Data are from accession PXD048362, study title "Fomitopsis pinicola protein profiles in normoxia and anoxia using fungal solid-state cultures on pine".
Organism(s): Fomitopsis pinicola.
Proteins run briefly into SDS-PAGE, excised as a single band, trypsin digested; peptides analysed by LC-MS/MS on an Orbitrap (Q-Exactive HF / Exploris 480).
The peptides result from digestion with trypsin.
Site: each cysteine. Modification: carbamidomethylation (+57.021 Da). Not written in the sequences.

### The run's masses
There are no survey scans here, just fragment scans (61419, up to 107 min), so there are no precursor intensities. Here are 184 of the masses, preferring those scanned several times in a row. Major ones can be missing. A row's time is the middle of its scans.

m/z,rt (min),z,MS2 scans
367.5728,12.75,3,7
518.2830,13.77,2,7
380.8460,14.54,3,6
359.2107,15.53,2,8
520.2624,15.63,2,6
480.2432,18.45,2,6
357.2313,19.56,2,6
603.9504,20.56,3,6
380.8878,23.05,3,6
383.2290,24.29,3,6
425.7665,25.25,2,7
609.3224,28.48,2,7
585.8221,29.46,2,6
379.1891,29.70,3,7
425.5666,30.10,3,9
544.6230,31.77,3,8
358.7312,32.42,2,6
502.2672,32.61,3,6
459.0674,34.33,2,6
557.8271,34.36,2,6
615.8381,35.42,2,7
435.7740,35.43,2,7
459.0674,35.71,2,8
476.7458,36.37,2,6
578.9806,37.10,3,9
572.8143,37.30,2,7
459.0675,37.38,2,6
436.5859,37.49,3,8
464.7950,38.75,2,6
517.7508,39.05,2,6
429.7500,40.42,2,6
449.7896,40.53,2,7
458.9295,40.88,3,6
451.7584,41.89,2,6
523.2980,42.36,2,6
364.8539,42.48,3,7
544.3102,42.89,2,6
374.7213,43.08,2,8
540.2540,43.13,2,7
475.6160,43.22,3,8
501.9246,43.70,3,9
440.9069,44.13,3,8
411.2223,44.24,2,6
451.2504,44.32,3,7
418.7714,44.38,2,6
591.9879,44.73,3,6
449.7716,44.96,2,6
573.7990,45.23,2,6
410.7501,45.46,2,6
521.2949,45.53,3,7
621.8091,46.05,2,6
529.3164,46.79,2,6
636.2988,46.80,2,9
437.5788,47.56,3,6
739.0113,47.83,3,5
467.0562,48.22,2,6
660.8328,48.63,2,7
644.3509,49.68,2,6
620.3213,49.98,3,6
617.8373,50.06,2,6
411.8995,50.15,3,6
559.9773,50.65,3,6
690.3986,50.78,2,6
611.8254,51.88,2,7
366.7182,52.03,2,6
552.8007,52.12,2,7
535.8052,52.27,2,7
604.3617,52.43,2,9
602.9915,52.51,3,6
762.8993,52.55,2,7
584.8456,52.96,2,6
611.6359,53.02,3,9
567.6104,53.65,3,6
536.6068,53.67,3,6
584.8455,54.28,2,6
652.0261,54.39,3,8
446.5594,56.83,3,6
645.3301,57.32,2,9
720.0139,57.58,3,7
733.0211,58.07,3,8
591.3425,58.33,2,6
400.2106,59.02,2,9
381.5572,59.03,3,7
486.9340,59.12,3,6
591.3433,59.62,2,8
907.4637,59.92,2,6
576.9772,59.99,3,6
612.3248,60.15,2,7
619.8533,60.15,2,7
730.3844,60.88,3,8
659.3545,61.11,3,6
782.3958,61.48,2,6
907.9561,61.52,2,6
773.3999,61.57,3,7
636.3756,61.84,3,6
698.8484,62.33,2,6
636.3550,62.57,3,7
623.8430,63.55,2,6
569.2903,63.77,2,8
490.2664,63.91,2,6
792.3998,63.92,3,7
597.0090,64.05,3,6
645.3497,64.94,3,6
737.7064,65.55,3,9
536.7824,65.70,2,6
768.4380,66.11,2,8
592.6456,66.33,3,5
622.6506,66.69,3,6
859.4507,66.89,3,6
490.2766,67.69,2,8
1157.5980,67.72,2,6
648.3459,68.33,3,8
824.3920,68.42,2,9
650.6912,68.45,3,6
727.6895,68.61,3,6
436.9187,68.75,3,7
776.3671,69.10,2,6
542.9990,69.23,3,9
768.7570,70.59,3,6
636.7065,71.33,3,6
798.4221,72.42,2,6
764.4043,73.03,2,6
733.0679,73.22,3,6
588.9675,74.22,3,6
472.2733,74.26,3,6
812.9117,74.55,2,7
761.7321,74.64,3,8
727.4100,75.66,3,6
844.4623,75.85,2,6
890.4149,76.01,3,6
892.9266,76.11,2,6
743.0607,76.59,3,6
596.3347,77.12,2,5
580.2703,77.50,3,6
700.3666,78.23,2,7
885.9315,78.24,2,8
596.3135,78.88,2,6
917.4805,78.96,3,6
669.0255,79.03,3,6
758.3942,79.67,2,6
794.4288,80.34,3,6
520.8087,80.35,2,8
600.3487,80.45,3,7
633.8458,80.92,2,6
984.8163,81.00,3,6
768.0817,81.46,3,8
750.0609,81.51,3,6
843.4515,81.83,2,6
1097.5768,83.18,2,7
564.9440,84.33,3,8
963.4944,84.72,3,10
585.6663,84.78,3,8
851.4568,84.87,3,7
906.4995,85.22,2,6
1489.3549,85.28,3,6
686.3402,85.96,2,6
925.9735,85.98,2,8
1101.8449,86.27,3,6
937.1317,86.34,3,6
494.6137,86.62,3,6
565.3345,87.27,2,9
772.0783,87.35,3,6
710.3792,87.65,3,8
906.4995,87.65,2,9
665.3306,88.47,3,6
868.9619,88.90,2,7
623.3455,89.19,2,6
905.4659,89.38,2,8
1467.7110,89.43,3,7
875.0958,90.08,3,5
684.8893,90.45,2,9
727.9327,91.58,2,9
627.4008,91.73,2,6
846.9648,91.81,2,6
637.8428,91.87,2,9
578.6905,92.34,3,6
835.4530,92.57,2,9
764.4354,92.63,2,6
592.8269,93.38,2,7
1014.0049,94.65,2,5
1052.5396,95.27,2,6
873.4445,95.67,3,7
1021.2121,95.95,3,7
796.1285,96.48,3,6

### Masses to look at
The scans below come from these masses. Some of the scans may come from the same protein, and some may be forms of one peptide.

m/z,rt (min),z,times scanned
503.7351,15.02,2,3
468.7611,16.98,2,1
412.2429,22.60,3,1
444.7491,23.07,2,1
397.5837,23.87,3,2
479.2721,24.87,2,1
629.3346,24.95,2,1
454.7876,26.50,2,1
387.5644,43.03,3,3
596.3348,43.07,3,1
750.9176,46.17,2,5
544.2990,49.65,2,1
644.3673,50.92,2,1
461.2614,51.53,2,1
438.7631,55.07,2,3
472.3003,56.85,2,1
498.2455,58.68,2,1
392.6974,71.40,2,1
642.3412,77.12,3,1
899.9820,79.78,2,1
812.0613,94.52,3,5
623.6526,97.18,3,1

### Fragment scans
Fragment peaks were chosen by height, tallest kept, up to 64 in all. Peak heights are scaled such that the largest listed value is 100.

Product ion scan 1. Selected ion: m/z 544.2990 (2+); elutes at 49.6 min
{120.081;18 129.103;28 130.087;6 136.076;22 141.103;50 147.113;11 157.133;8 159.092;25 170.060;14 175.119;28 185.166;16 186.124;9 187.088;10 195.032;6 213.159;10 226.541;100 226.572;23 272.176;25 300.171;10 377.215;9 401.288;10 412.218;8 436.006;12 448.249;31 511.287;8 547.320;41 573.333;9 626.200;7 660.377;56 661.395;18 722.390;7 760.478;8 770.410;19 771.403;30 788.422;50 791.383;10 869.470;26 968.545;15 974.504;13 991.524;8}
Fragment ions: 175.119 = y1+ +R; 401.288 = y3+ +II; 573.333 = y5+ +GD; 660.377 = y6+ +S; 788.422 = y7+ +Q; 974.504 = y8+ +W; 300.171 = b2+ +IW; 770.410 = y7-H2O+; 771.403 = y7-NH3+; 272.176 = a2+; 159.092 = immonium W
Ranking:
- IWQSGDIIR, 0.99
Looks chimeric with: TSGLKPDAVVIVATTR, 3+, precursor 543.32. Ions: 377.215 = y3+; 448.249 = y4+; 547.320 = y5+; 869.470 = b9+; 968.545 = b10+

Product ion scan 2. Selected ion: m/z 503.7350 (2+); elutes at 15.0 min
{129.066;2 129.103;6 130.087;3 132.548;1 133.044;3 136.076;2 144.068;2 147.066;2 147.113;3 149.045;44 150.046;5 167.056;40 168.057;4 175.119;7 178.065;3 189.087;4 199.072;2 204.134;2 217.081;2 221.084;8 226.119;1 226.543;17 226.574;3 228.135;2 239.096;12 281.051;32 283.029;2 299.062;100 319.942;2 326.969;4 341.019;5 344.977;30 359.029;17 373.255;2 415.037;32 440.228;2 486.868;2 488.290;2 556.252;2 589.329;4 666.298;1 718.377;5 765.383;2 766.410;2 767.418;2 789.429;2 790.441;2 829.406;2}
Fragment ions: 175.119 = y1+ +R; 373.255 = y3+ +VV; 488.290 = y4+ +D; 589.329 = y5+ +T; 718.377 = y6+ +E; 829.406 = y7-NH3+; 133.044 = a1+
Ranking:
- CQETDVVR, 0.90

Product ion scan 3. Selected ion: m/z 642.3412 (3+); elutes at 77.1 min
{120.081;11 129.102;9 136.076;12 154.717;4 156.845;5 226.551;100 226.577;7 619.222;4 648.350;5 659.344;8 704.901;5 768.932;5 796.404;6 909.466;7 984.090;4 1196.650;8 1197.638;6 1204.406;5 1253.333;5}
Fragment ions: 659.344 = y6+; 796.404 = y7+ +H; 1196.650 = y11+; 648.350 = y12++ +V; 704.901 = y13++ +L; 768.932 = y15++ +GA
Ranking:
- ADTTGALVSSLLHADAQVR, 0.90

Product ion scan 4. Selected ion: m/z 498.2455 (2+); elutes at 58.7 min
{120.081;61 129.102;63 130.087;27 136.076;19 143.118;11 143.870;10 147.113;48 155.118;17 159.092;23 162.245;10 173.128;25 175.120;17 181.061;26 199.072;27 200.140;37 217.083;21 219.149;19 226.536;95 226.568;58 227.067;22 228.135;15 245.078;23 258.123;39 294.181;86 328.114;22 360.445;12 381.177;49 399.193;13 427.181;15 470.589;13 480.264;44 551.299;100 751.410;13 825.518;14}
Fragment ions: 147.113 = y1+ +K; 294.181 = y2+ +F; 480.264 = y3+ +W; 551.299 = y4+ +A; 751.410 = y6+ +TV; 245.078 = b2+ +ED; 129.102 = y1-H2O+; 130.087 = y1-NH3+; 227.067 = b2-H2O+; 328.114 = b3-H2O+; 427.181 = b4-H2O+; 217.083 = a2+; 258.123 = internal AW; 120.081 = immonium F; 159.092 = immonium W
Ranking:
- EDTVAWFK, 0.99

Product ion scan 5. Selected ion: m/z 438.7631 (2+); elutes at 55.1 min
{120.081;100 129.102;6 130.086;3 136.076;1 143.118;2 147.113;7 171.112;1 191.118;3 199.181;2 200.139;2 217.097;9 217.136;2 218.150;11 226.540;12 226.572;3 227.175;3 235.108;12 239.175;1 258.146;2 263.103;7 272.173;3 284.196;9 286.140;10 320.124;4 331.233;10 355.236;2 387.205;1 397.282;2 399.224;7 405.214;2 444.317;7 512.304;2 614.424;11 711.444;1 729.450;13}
Fragment ions: 147.113 = y1+ +K; 218.150 = y2+ +A; 331.233 = y3+ +L; 444.317 = y4+ +I; 614.424 = y6+ +GI; 729.450 = y7+ +D; 263.103 = b2+ +FD; 320.124 = b3+ +G; 129.102 = y1-H2O+; 130.086 = y1-NH3+; 200.139 = y2-H2O+; 711.444 = y7-H2O+; 235.108 = a2+; 143.118 = internal GI-CO; 171.112 = internal GI; 199.181 = internal II-CO; 227.175 = internal II; 284.196 = internal GII; 286.140 = internal DGI; 397.282 = internal GIIL; 399.224 = internal DGII; 120.081 = immonium F
Ranking:
- FDGIILAK, 0.99

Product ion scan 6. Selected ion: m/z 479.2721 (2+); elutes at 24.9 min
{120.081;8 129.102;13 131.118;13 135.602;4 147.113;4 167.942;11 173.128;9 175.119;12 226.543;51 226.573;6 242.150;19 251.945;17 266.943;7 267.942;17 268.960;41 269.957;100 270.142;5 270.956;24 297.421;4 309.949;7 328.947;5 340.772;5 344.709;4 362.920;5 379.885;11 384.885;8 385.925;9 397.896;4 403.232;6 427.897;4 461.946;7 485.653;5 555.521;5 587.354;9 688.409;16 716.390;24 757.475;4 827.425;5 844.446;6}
Fragment ions: 175.119 = y1+ +R; 403.232 = y3+ +VE; 587.354 = y5+ +AI; 716.390 = y6+ +E; 844.446 = y7+ +Q; 242.150 = b2+ +LQ; 827.425 = y7-NH3+
Ranking:
- LQEAIVER, 0.85

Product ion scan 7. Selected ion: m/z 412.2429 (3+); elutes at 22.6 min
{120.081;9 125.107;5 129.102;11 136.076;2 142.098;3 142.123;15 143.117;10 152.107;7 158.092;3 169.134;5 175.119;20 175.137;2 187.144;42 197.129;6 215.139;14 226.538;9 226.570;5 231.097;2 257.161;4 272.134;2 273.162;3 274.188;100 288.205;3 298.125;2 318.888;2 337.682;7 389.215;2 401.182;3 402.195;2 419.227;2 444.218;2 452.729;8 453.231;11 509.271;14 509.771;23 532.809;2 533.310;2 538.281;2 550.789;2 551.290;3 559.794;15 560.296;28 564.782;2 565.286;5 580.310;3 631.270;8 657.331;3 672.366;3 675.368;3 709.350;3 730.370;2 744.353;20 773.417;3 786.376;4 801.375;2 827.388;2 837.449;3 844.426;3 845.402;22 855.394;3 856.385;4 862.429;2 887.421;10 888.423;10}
Fragment ions: 175.119 = y1+ +R; 288.205 = y2+ +L; 580.310 = y4+ +YE; 709.350 = y5+ +E; 837.449 = y6+ +K; 419.227 = y6++; 532.809 = y8++ +KV; 158.092 = y1-NH3+; 143.117 = a2+; 136.076 = immonium Y; 533.310 = y8++ iso1
Ranking:
- GLKVKEYELR, 0.90

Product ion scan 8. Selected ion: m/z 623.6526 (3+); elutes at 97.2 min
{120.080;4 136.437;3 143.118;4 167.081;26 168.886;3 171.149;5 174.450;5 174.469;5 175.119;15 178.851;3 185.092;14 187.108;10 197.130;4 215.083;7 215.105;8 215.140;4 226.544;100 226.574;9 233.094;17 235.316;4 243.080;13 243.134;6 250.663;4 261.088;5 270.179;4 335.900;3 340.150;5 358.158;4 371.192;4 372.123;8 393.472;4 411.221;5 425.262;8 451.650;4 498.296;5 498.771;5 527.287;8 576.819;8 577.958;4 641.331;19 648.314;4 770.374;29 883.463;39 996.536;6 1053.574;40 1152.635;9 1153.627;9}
Fragment ions: 175.119 = y1+ +R; 425.262 = y3+ +LH; 641.331 = y5+ +TD; 770.374 = y6+ +E; 883.463 = y7+ +L; 996.536 = y8+ +L; 498.771 = y8++; 1053.574 = y9+ +G; 527.287 = y9++; 1152.635 = y10+ +V; 576.819 = y10++; 261.088 = b2+ +EM; 243.080 = b2-H2O+; 372.123 = b3-H2O+; 233.094 = a2+; 215.140 = internal EL-CO; 243.134 = internal EL; 270.179 = internal VGL; 340.150 = internal ELD-H2O; 358.158 = internal ELD; 371.192 = internal DVVG
Ranking:
- EMELDVVGLLETDLHR, 0.99

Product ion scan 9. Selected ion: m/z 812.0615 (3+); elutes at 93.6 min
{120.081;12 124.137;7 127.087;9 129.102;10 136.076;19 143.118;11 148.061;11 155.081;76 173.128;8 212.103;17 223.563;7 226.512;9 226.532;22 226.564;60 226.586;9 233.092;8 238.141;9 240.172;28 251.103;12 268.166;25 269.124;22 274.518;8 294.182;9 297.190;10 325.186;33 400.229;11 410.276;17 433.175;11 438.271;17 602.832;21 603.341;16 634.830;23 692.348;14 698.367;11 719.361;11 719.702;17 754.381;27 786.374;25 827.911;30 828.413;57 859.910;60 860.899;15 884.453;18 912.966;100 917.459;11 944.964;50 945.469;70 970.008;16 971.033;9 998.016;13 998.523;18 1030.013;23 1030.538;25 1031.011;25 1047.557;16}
Fragment ions: 400.229 = y4+; 634.830 = y11++; 692.348 = y12++ +D; 786.374 = y14++ +GM; 859.910 = y15++ +F; 944.964 = y17++ +GI; 1030.013 = y19++ +GI; 719.361 = y20+++ +P; 433.175 = b4+; 602.832 = y11-CH4SO++; 754.381 = y14-CH4SO++; 827.911 = y15-CH4SO++; 912.966 = y17-CH4SO++; 998.016 = y19-CH4SO++; 251.103 = a2+; 268.166 = internal PGI; 325.186 = internal PGIG; 438.271 = internal PGIGI; 120.081 = immonium F; 136.076 = immonium Y; 719.702 = y20+++ iso1; 828.413 = y15-CH4SO++ iso1; 945.469 = y17++ iso1; 998.523 = y19-CH4SO++ iso1
Ranking:
- YDPGIGIFGMDFYVVM[Oxidation]GRPGAR, 0.90

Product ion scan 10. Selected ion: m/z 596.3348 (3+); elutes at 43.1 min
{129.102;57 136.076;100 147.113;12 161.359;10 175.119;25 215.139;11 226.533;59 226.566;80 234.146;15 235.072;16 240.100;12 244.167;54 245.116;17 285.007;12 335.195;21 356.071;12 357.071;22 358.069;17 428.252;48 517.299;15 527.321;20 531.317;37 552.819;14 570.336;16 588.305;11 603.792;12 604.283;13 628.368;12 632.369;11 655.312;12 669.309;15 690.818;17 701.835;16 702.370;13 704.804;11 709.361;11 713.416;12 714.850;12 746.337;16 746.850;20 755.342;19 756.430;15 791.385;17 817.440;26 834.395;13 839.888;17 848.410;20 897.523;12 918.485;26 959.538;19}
Fragment ions: 147.113 = y1+ +K; 234.146 = y2+ +S; 335.195 = y3+ +T; 531.317 = y5+ +PV; 632.369 = y6+ +T; 817.440 = y8+ +GQ; 918.485 = y9+ +T; 628.368 = b6+; 756.430 = b7+ +Q; 129.102 = y1-H2O+
Ranking:
- ASKVLEQLTGQTPVTSK, 0.99

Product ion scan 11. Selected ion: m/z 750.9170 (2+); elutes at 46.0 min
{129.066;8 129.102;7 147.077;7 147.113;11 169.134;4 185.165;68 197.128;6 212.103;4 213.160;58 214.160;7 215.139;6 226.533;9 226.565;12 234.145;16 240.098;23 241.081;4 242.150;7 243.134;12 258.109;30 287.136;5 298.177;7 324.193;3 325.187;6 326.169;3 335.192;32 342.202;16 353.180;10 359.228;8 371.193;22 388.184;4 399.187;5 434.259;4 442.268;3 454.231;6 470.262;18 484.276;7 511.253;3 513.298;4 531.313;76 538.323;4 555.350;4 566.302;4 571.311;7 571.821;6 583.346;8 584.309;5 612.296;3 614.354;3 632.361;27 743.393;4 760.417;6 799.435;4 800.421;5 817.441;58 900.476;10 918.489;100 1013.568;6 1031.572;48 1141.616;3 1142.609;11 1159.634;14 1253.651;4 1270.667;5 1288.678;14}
Relative to scan 10, this peptide measures about 286.16 Da lighter. Recurring here: that scan's y1+, y2+, y3+, y5+, y6+, y8+ and y9+. Moved by the same mass: scan 10's b6+ to 342.202 (b3+ here), b7+ to 470.262 (b4+ here).
Fragment ions: 147.113 = y1+ +K; 234.145 = y2+ +S; 335.192 = y3+ +T; 434.259 = y4+ +V; 531.313 = y5+ +P; 632.361 = y6+ +T; 760.417 = y7+ +Q; 817.441 = y8+ +G; 918.489 = y9+ +T; 1031.572 = y10+ +L; 1159.634 = y11+ +Q; 1288.678 = y12+ +E; 213.160 = b2+ +VL; 342.202 = b3+ +E; 470.262 = b4+ +Q; 583.346 = b5+ +L; 129.102 = y1-H2O+; 513.298 = y5-H2O+; 614.354 = y6-H2O+; 743.393 = y7-NH3+; 799.435 = y8-H2O+; 800.421 = y8-NH3+; 900.476 = y9-H2O+; 1013.568 = y10-H2O+; 1141.616 = y11-H2O+; 1142.609 = y11-NH3+; 571.311 = y11-H2O++; 1270.667 = y12-H2O+; 324.193 = b3-H2O+; 185.165 = a2+; 442.268 = a4+; 555.350 = a5+; 169.134 = internal PV-CO; 197.128 = internal PV; 215.139 = internal LT; 240.098 = internal EQ-H2O; 242.150 = internal QL; 243.134 = internal LE; 258.109 = internal EQ; 287.136 = internal TGQ; 298.177 = internal TPV; 353.180 = internal LEQ-H2O; 371.193 = internal LEQ; 388.184 = internal TGQT; 484.276 = internal LEQL
Ranking:
- VLEQLTGQTPVTSK, 0.99

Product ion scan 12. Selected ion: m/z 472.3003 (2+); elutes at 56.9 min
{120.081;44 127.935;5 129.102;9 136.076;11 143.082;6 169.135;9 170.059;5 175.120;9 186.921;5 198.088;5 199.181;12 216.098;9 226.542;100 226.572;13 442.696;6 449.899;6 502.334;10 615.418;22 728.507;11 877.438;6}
Fragment ions: 175.120 = y1+ +R; 502.334 = y4+ +ITL; 615.418 = y5+ +L; 728.507 = y6+ +I; 216.098 = b2+ +NT; 198.088 = b2-H2O+
Ranking:
- NTILITLR, 0.99

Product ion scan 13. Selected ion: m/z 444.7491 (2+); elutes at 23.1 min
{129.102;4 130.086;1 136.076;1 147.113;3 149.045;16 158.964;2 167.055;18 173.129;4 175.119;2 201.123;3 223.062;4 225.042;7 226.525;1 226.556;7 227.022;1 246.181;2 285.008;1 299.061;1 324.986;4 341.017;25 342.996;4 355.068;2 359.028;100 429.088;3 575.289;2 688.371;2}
Fragment ions: 175.119 = y1+ +R; 575.289 = y6+; 688.371 = y7+ +L; 201.123 = b2+ +SL; 173.129 = a2+
Ranking:
- SLLSAGGQR, 0.55

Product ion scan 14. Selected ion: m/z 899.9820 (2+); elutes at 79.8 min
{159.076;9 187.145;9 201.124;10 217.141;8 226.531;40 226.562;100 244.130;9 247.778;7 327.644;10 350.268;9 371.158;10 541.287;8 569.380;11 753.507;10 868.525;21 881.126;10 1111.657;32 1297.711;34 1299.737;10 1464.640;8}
Fragment ions: 569.380 = y5+; 753.507 = y7+ +LA; 868.525 = y8+ +D; 1111.657 = y11+ +GSV; 1297.711 = y13+ +GE; 159.076 = b2+ +SA; 371.158 = b4-H2O+; 244.130 = internal GSV
Ranking:
- SAETLGEGSVDLAPILAR, 0.90

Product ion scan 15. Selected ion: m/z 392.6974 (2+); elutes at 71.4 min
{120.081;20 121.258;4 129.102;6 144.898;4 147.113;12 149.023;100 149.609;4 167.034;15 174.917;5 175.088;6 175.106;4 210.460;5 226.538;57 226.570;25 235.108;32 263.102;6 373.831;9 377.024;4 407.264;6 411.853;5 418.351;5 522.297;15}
Fragment ions: no ion series assigned
Ranking: no peptide assigned

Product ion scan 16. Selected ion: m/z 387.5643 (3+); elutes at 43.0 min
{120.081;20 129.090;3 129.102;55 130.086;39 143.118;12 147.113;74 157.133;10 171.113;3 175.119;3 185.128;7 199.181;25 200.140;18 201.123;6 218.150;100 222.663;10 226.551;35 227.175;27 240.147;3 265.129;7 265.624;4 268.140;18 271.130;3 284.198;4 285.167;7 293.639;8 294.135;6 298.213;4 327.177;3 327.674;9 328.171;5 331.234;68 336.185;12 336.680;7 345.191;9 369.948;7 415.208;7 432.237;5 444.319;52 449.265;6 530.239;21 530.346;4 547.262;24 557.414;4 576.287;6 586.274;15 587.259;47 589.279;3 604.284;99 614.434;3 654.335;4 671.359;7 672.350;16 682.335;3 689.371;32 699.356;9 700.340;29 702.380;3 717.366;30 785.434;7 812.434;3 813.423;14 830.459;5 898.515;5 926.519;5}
Against scan 5, this peptide measures about 284.16 Da heavier. Shared peaks include scan 5's y1+, y2+, y3+ and y4+. Moved by the same mass: that scan's b2+ to 547.262 (b4+ here), b3+ to 604.284 (b5+ here).
Fragment ions: 147.113 = y1+ +K; 218.150 = y2+ +A; 331.234 = y3+ +L; 444.319 = y4+ +I; 222.663 = y4++; 285.167 = b2+ +QR; 432.237 = b3+ +F; 547.262 = b4+ +D; 604.284 = b5+ +G; 717.366 = b6+ +I; 830.459 = b7+ +I; 129.102 = y1-H2O+; 130.086 = y1-NH3+; 200.140 = y2-H2O+; 201.123 = y2-NH3+; 268.140 = b2-NH3+; 415.208 = b3-NH3+; 530.239 = b4-NH3+; 265.129 = b4-H2O++; 265.624 = b4-NH3++; 586.274 = b5-H2O+; 587.259 = b5-NH3+; 293.639 = b5-H2O++; 294.135 = b5-NH3++; 699.356 = b6-H2O+; 700.340 = b6-NH3+; 812.434 = b7-H2O+; 813.423 = b7-NH3+; 576.287 = a5+; 689.371 = a6+; 143.118 = internal GI-CO; 157.133 = internal LA-CO; 171.113 = internal GI; 185.128 = internal LA; 199.181 = internal II-CO; 227.175 = internal II; 284.198 = internal GII; 298.213 = internal ILA; 120.081 = immonium F
Ranking:
- QRFDGIILAK, 0.99

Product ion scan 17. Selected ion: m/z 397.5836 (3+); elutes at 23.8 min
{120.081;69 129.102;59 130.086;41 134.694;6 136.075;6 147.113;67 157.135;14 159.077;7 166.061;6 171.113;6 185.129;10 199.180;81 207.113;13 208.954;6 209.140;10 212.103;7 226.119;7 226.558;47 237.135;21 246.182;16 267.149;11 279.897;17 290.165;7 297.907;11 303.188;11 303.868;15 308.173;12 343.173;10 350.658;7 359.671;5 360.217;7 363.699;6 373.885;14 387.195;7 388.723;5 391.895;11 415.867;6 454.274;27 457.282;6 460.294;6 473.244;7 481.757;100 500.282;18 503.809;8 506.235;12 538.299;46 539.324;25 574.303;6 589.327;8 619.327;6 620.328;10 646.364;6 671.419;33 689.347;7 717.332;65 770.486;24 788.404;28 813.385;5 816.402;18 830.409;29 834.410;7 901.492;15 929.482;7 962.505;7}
Fragment ions: 147.113 = y1+ +K; 457.282 = y4+ +RGP; 671.419 = y6+ +TI; 770.486 = y7+ +V; 454.274 = y8++ +H; 303.188 = y8+++; 503.809 = y9++ +V; 539.324 = y10++ +A; 185.129 = b2+ +IA; 129.102 = y1-H2O+; 130.086 = y1-NH3+; 157.135 = a2+; 308.173 = internal AVH
Ranking:
- IAVHVTIRGPK, 0.99

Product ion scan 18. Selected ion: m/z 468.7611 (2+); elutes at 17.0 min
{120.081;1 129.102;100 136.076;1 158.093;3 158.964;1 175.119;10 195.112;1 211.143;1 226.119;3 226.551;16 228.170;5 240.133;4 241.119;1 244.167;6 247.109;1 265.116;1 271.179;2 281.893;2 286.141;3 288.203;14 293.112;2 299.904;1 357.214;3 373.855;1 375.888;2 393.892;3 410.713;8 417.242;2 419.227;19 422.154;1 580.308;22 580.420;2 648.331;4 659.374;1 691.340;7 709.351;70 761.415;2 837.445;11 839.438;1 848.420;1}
Relative to scan 7, this peptide measures about 298.20 Da lighter. Recurring here: scan 7's y1+, y2+, y4+, y5+, y6+ and y6++.
Fragment ions: 175.119 = y1+ +R; 288.203 = y2+ +L; 417.242 = y3+ +E; 580.308 = y4+ +Y; 709.351 = y5+ +E; 837.445 = y6+ +K; 419.227 = y6++; 228.170 = b2+ +VK; 357.214 = b3+ +E; 158.093 = y1-NH3+; 271.179 = y2-NH3+; 691.340 = y5-H2O+; 410.713 = y6-NH3++; 211.143 = b2-NH3+; 265.116 = internal EY-CO; 293.112 = internal EY; 422.154 = internal EYE; 136.076 = immonium Y
Ranking:
- VKEYELR, 0.99

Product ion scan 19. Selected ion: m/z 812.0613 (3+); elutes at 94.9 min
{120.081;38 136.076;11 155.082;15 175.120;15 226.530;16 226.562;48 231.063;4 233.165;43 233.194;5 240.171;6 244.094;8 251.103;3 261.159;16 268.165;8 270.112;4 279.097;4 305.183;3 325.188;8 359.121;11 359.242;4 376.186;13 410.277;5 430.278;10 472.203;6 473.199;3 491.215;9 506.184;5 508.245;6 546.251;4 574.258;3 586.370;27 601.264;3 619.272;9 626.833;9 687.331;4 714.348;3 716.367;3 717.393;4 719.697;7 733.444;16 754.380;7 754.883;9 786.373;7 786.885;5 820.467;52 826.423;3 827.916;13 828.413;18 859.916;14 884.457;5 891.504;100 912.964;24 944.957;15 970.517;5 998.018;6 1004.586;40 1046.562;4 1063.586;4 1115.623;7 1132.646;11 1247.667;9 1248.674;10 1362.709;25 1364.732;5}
The same precursor as scan 9. A modification may sit on another residue here, which would move the fragments between the two sites. Recurring here: that scan's y14++, y15++ and y17++.
Fragment ions: 175.120 = y1+ +R; 626.833 = y11++; 786.373 = y14++ +GM[Oxidation]D; 859.916 = y15++ +F; 944.957 = y17++ +GI; 279.097 = b2+ +YD; 546.251 = b5+ +PGI; 716.367 = b7+ +GI; 826.423 = y8-NH3+; 754.380 = y14-CH4SO++; 827.916 = y15-CH4SO++; 912.964 = y17-CH4SO++; 251.103 = a2+; 120.081 = immonium F; 136.076 = immonium Y; 754.883 = y14-CH4SO++ iso1; 828.413 = y15-CH4SO++ iso1
Ranking:
- YDPGIGIFGM[Oxidation]DFYVVMGRPGAR, 0.90

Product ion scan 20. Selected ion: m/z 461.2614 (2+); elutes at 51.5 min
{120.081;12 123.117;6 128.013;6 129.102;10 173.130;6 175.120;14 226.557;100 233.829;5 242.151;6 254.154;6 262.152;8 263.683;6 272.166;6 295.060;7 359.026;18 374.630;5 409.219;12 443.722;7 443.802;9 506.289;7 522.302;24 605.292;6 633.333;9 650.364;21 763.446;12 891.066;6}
Fragment ions: 175.120 = y1+ +R; 262.152 = y2+ +S; 409.219 = y3+ +F; 522.302 = y4+ +L; 650.364 = y5+ +Q; 763.446 = y6+ +L; 633.333 = y5-NH3+; 254.154 = b3-H2O+; 120.081 = immonium F
Ranking:
- ASLQLFSR, 0.99

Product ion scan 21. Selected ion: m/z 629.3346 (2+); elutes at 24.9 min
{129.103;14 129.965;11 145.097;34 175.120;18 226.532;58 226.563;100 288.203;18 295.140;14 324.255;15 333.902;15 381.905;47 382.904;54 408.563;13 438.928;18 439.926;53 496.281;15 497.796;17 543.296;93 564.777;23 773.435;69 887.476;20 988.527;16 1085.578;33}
Fragment ions: 175.120 = y1+ +R; 288.203 = y2+ +L; 773.435 = y6+; 887.476 = y7+ +N; 988.527 = y8+ +T; 1085.578 = y9+ +P; 543.296 = y9++; 145.097 = a2+
Ranking:
- TAPTNPMKELR, 0.99

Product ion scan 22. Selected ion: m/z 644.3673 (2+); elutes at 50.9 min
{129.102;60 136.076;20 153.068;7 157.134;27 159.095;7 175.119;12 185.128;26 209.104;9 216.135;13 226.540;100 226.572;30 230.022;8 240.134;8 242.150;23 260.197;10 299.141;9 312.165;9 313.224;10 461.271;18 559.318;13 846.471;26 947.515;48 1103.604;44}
Fragment ions: 175.119 = y1+ +R; 559.318 = y5+; 846.471 = y8+ +STV; 947.515 = y9+ +T; 1103.604 = y11+ +GV; 185.128 = b2+ +AI; 242.150 = b3+ +G; 157.134 = a2+
Ranking:
- AIGVTSTVLAAER, 0.99

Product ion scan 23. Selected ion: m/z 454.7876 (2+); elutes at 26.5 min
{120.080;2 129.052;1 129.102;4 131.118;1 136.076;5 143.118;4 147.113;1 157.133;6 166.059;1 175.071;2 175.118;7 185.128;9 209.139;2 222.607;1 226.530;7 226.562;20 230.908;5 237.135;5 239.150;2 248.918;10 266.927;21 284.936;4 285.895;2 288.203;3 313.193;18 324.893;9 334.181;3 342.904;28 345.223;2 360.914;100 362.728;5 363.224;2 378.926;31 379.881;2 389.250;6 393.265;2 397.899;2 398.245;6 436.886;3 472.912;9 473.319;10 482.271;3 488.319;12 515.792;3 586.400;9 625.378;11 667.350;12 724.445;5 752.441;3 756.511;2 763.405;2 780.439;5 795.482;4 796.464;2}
Relative to scan 17, the neutral mass is about 282.17 Da lighter. Recurring here: scan 17's b2+. Moved by the same mass, divided by the ion's charge: that scan's y4+ to 175.118 (y1+ here), y6+ to 389.250 (y3+ here), y7+ to 488.319 (y4+ here), y8++ to 313.193 (y5++ here), y9++ to 362.728 (y6++ here).
Fragment ions: 175.118 = y1+ +R; 288.203 = y2+ +I; 389.250 = y3+ +T; 488.319 = y4+ +V; 625.378 = y5+ +H; 313.193 = y5++; 724.445 = y6+ +V; 362.728 = y6++; 795.482 = y7+ +A; 398.245 = y7++; 185.128 = b2+ +IA; 157.133 = a2+
Ranking:
- IAVHVTIR, 0.99

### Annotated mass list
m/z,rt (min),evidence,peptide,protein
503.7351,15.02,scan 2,CQETDVVR,Nucleoporin NUP188 (S8FRD8)
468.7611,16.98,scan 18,VKEYELR,60S ribosomal protein L11 (S8FXH3)
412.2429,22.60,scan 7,GLKVKEYELR,60S ribosomal protein L11 (S8FXH3)
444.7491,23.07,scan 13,SLLSAGGQR (uncertain),"DUF862-domain-containing protein (S8DVA1), if the peptide is right"
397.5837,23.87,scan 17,IAVHVTIRGPK,60S ribosomal protein L11 (S8FXH3)
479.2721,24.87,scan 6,LQEAIVER,Nucleoporin NUP188 (S8FRD8)
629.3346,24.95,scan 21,TAPTNPMKELR,60S ribosomal protein L11 (S8FXH3)
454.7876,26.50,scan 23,IAVHVTIR,60S ribosomal protein L11 (S8FXH3)
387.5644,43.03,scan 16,QRFDGIILAK,60S ribosomal protein L11 (S8FXH3)
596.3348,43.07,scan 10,ASKVLEQLTGQTPVTSK,60S ribosomal protein L11 (S8FXH3)
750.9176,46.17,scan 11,VLEQLTGQTPVTSK,60S ribosomal protein L11 (S8FXH3)
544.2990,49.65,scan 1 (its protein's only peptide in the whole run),IWQSGDIIR,Major facilitator superfamily (MFS) profile domain-containing protein (S8FUE7) (rests on one peptide)
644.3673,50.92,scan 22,AIGVTSTVLAAER,Nucleoporin NUP188 (S8FRD8)
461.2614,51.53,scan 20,ASLQLFSR,Nucleoporin NUP188 (S8FRD8)
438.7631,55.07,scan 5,FDGIILAK,60S ribosomal protein L11 (S8FXH3)
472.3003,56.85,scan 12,NTILITLR,DUF862-domain-containing protein (S8DVA1)
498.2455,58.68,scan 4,EDTVAWFK,60S ribosomal protein L11 (S8FXH3)
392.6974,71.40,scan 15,no label,-
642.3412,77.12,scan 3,ADTTGALVSSLLHADAQVR,DUF862-domain-containing protein (S8DVA1)
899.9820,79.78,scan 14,SAETLGEGSVDLAPILAR,Nucleoporin NUP188 (S8FRD8)
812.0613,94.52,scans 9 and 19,YDPGIGIFGMDFYVVM[Oxidation]GRPGAR,60S ribosomal protein L11 (S8FXH3)
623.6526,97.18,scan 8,EMELDVVGLLETDLHR,Calcofluor white hypersensitive protein (S8E2U4)

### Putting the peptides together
- Scans 2, 6, 14, 20 and 22: 5 peptides of Nucleoporin NUP188 (FOMPIDRAFT_137417, S8FRD8, Fomitopsis schrenkii). These scans cover residues 801-813, 1313-1320, 1572-1587 and 2007-2024 of its 2032 residues.
- Scans 3 and 12: 2 peptides of DUF862-domain-containing protein (FOMPIDRAFT_1025353, S8DVA1, Fomitopsis schrenkii). These scans cover residues 492-499 and 522-540 of its 661 residues. Scan 13 may belong here too.
- Scans 4, 5, 7, 9, 10, 11, 16, 17, 18, 19, 21 and 23: 11 peptides of 60S ribosomal protein L11 (FOMPIDRAFT_1159520, S8FXH3, Fomitopsis schrenkii). These scans cover residues 6-16, 36-52, 68-78, 86-95, 119-140 and 160-177 of its 177 residues.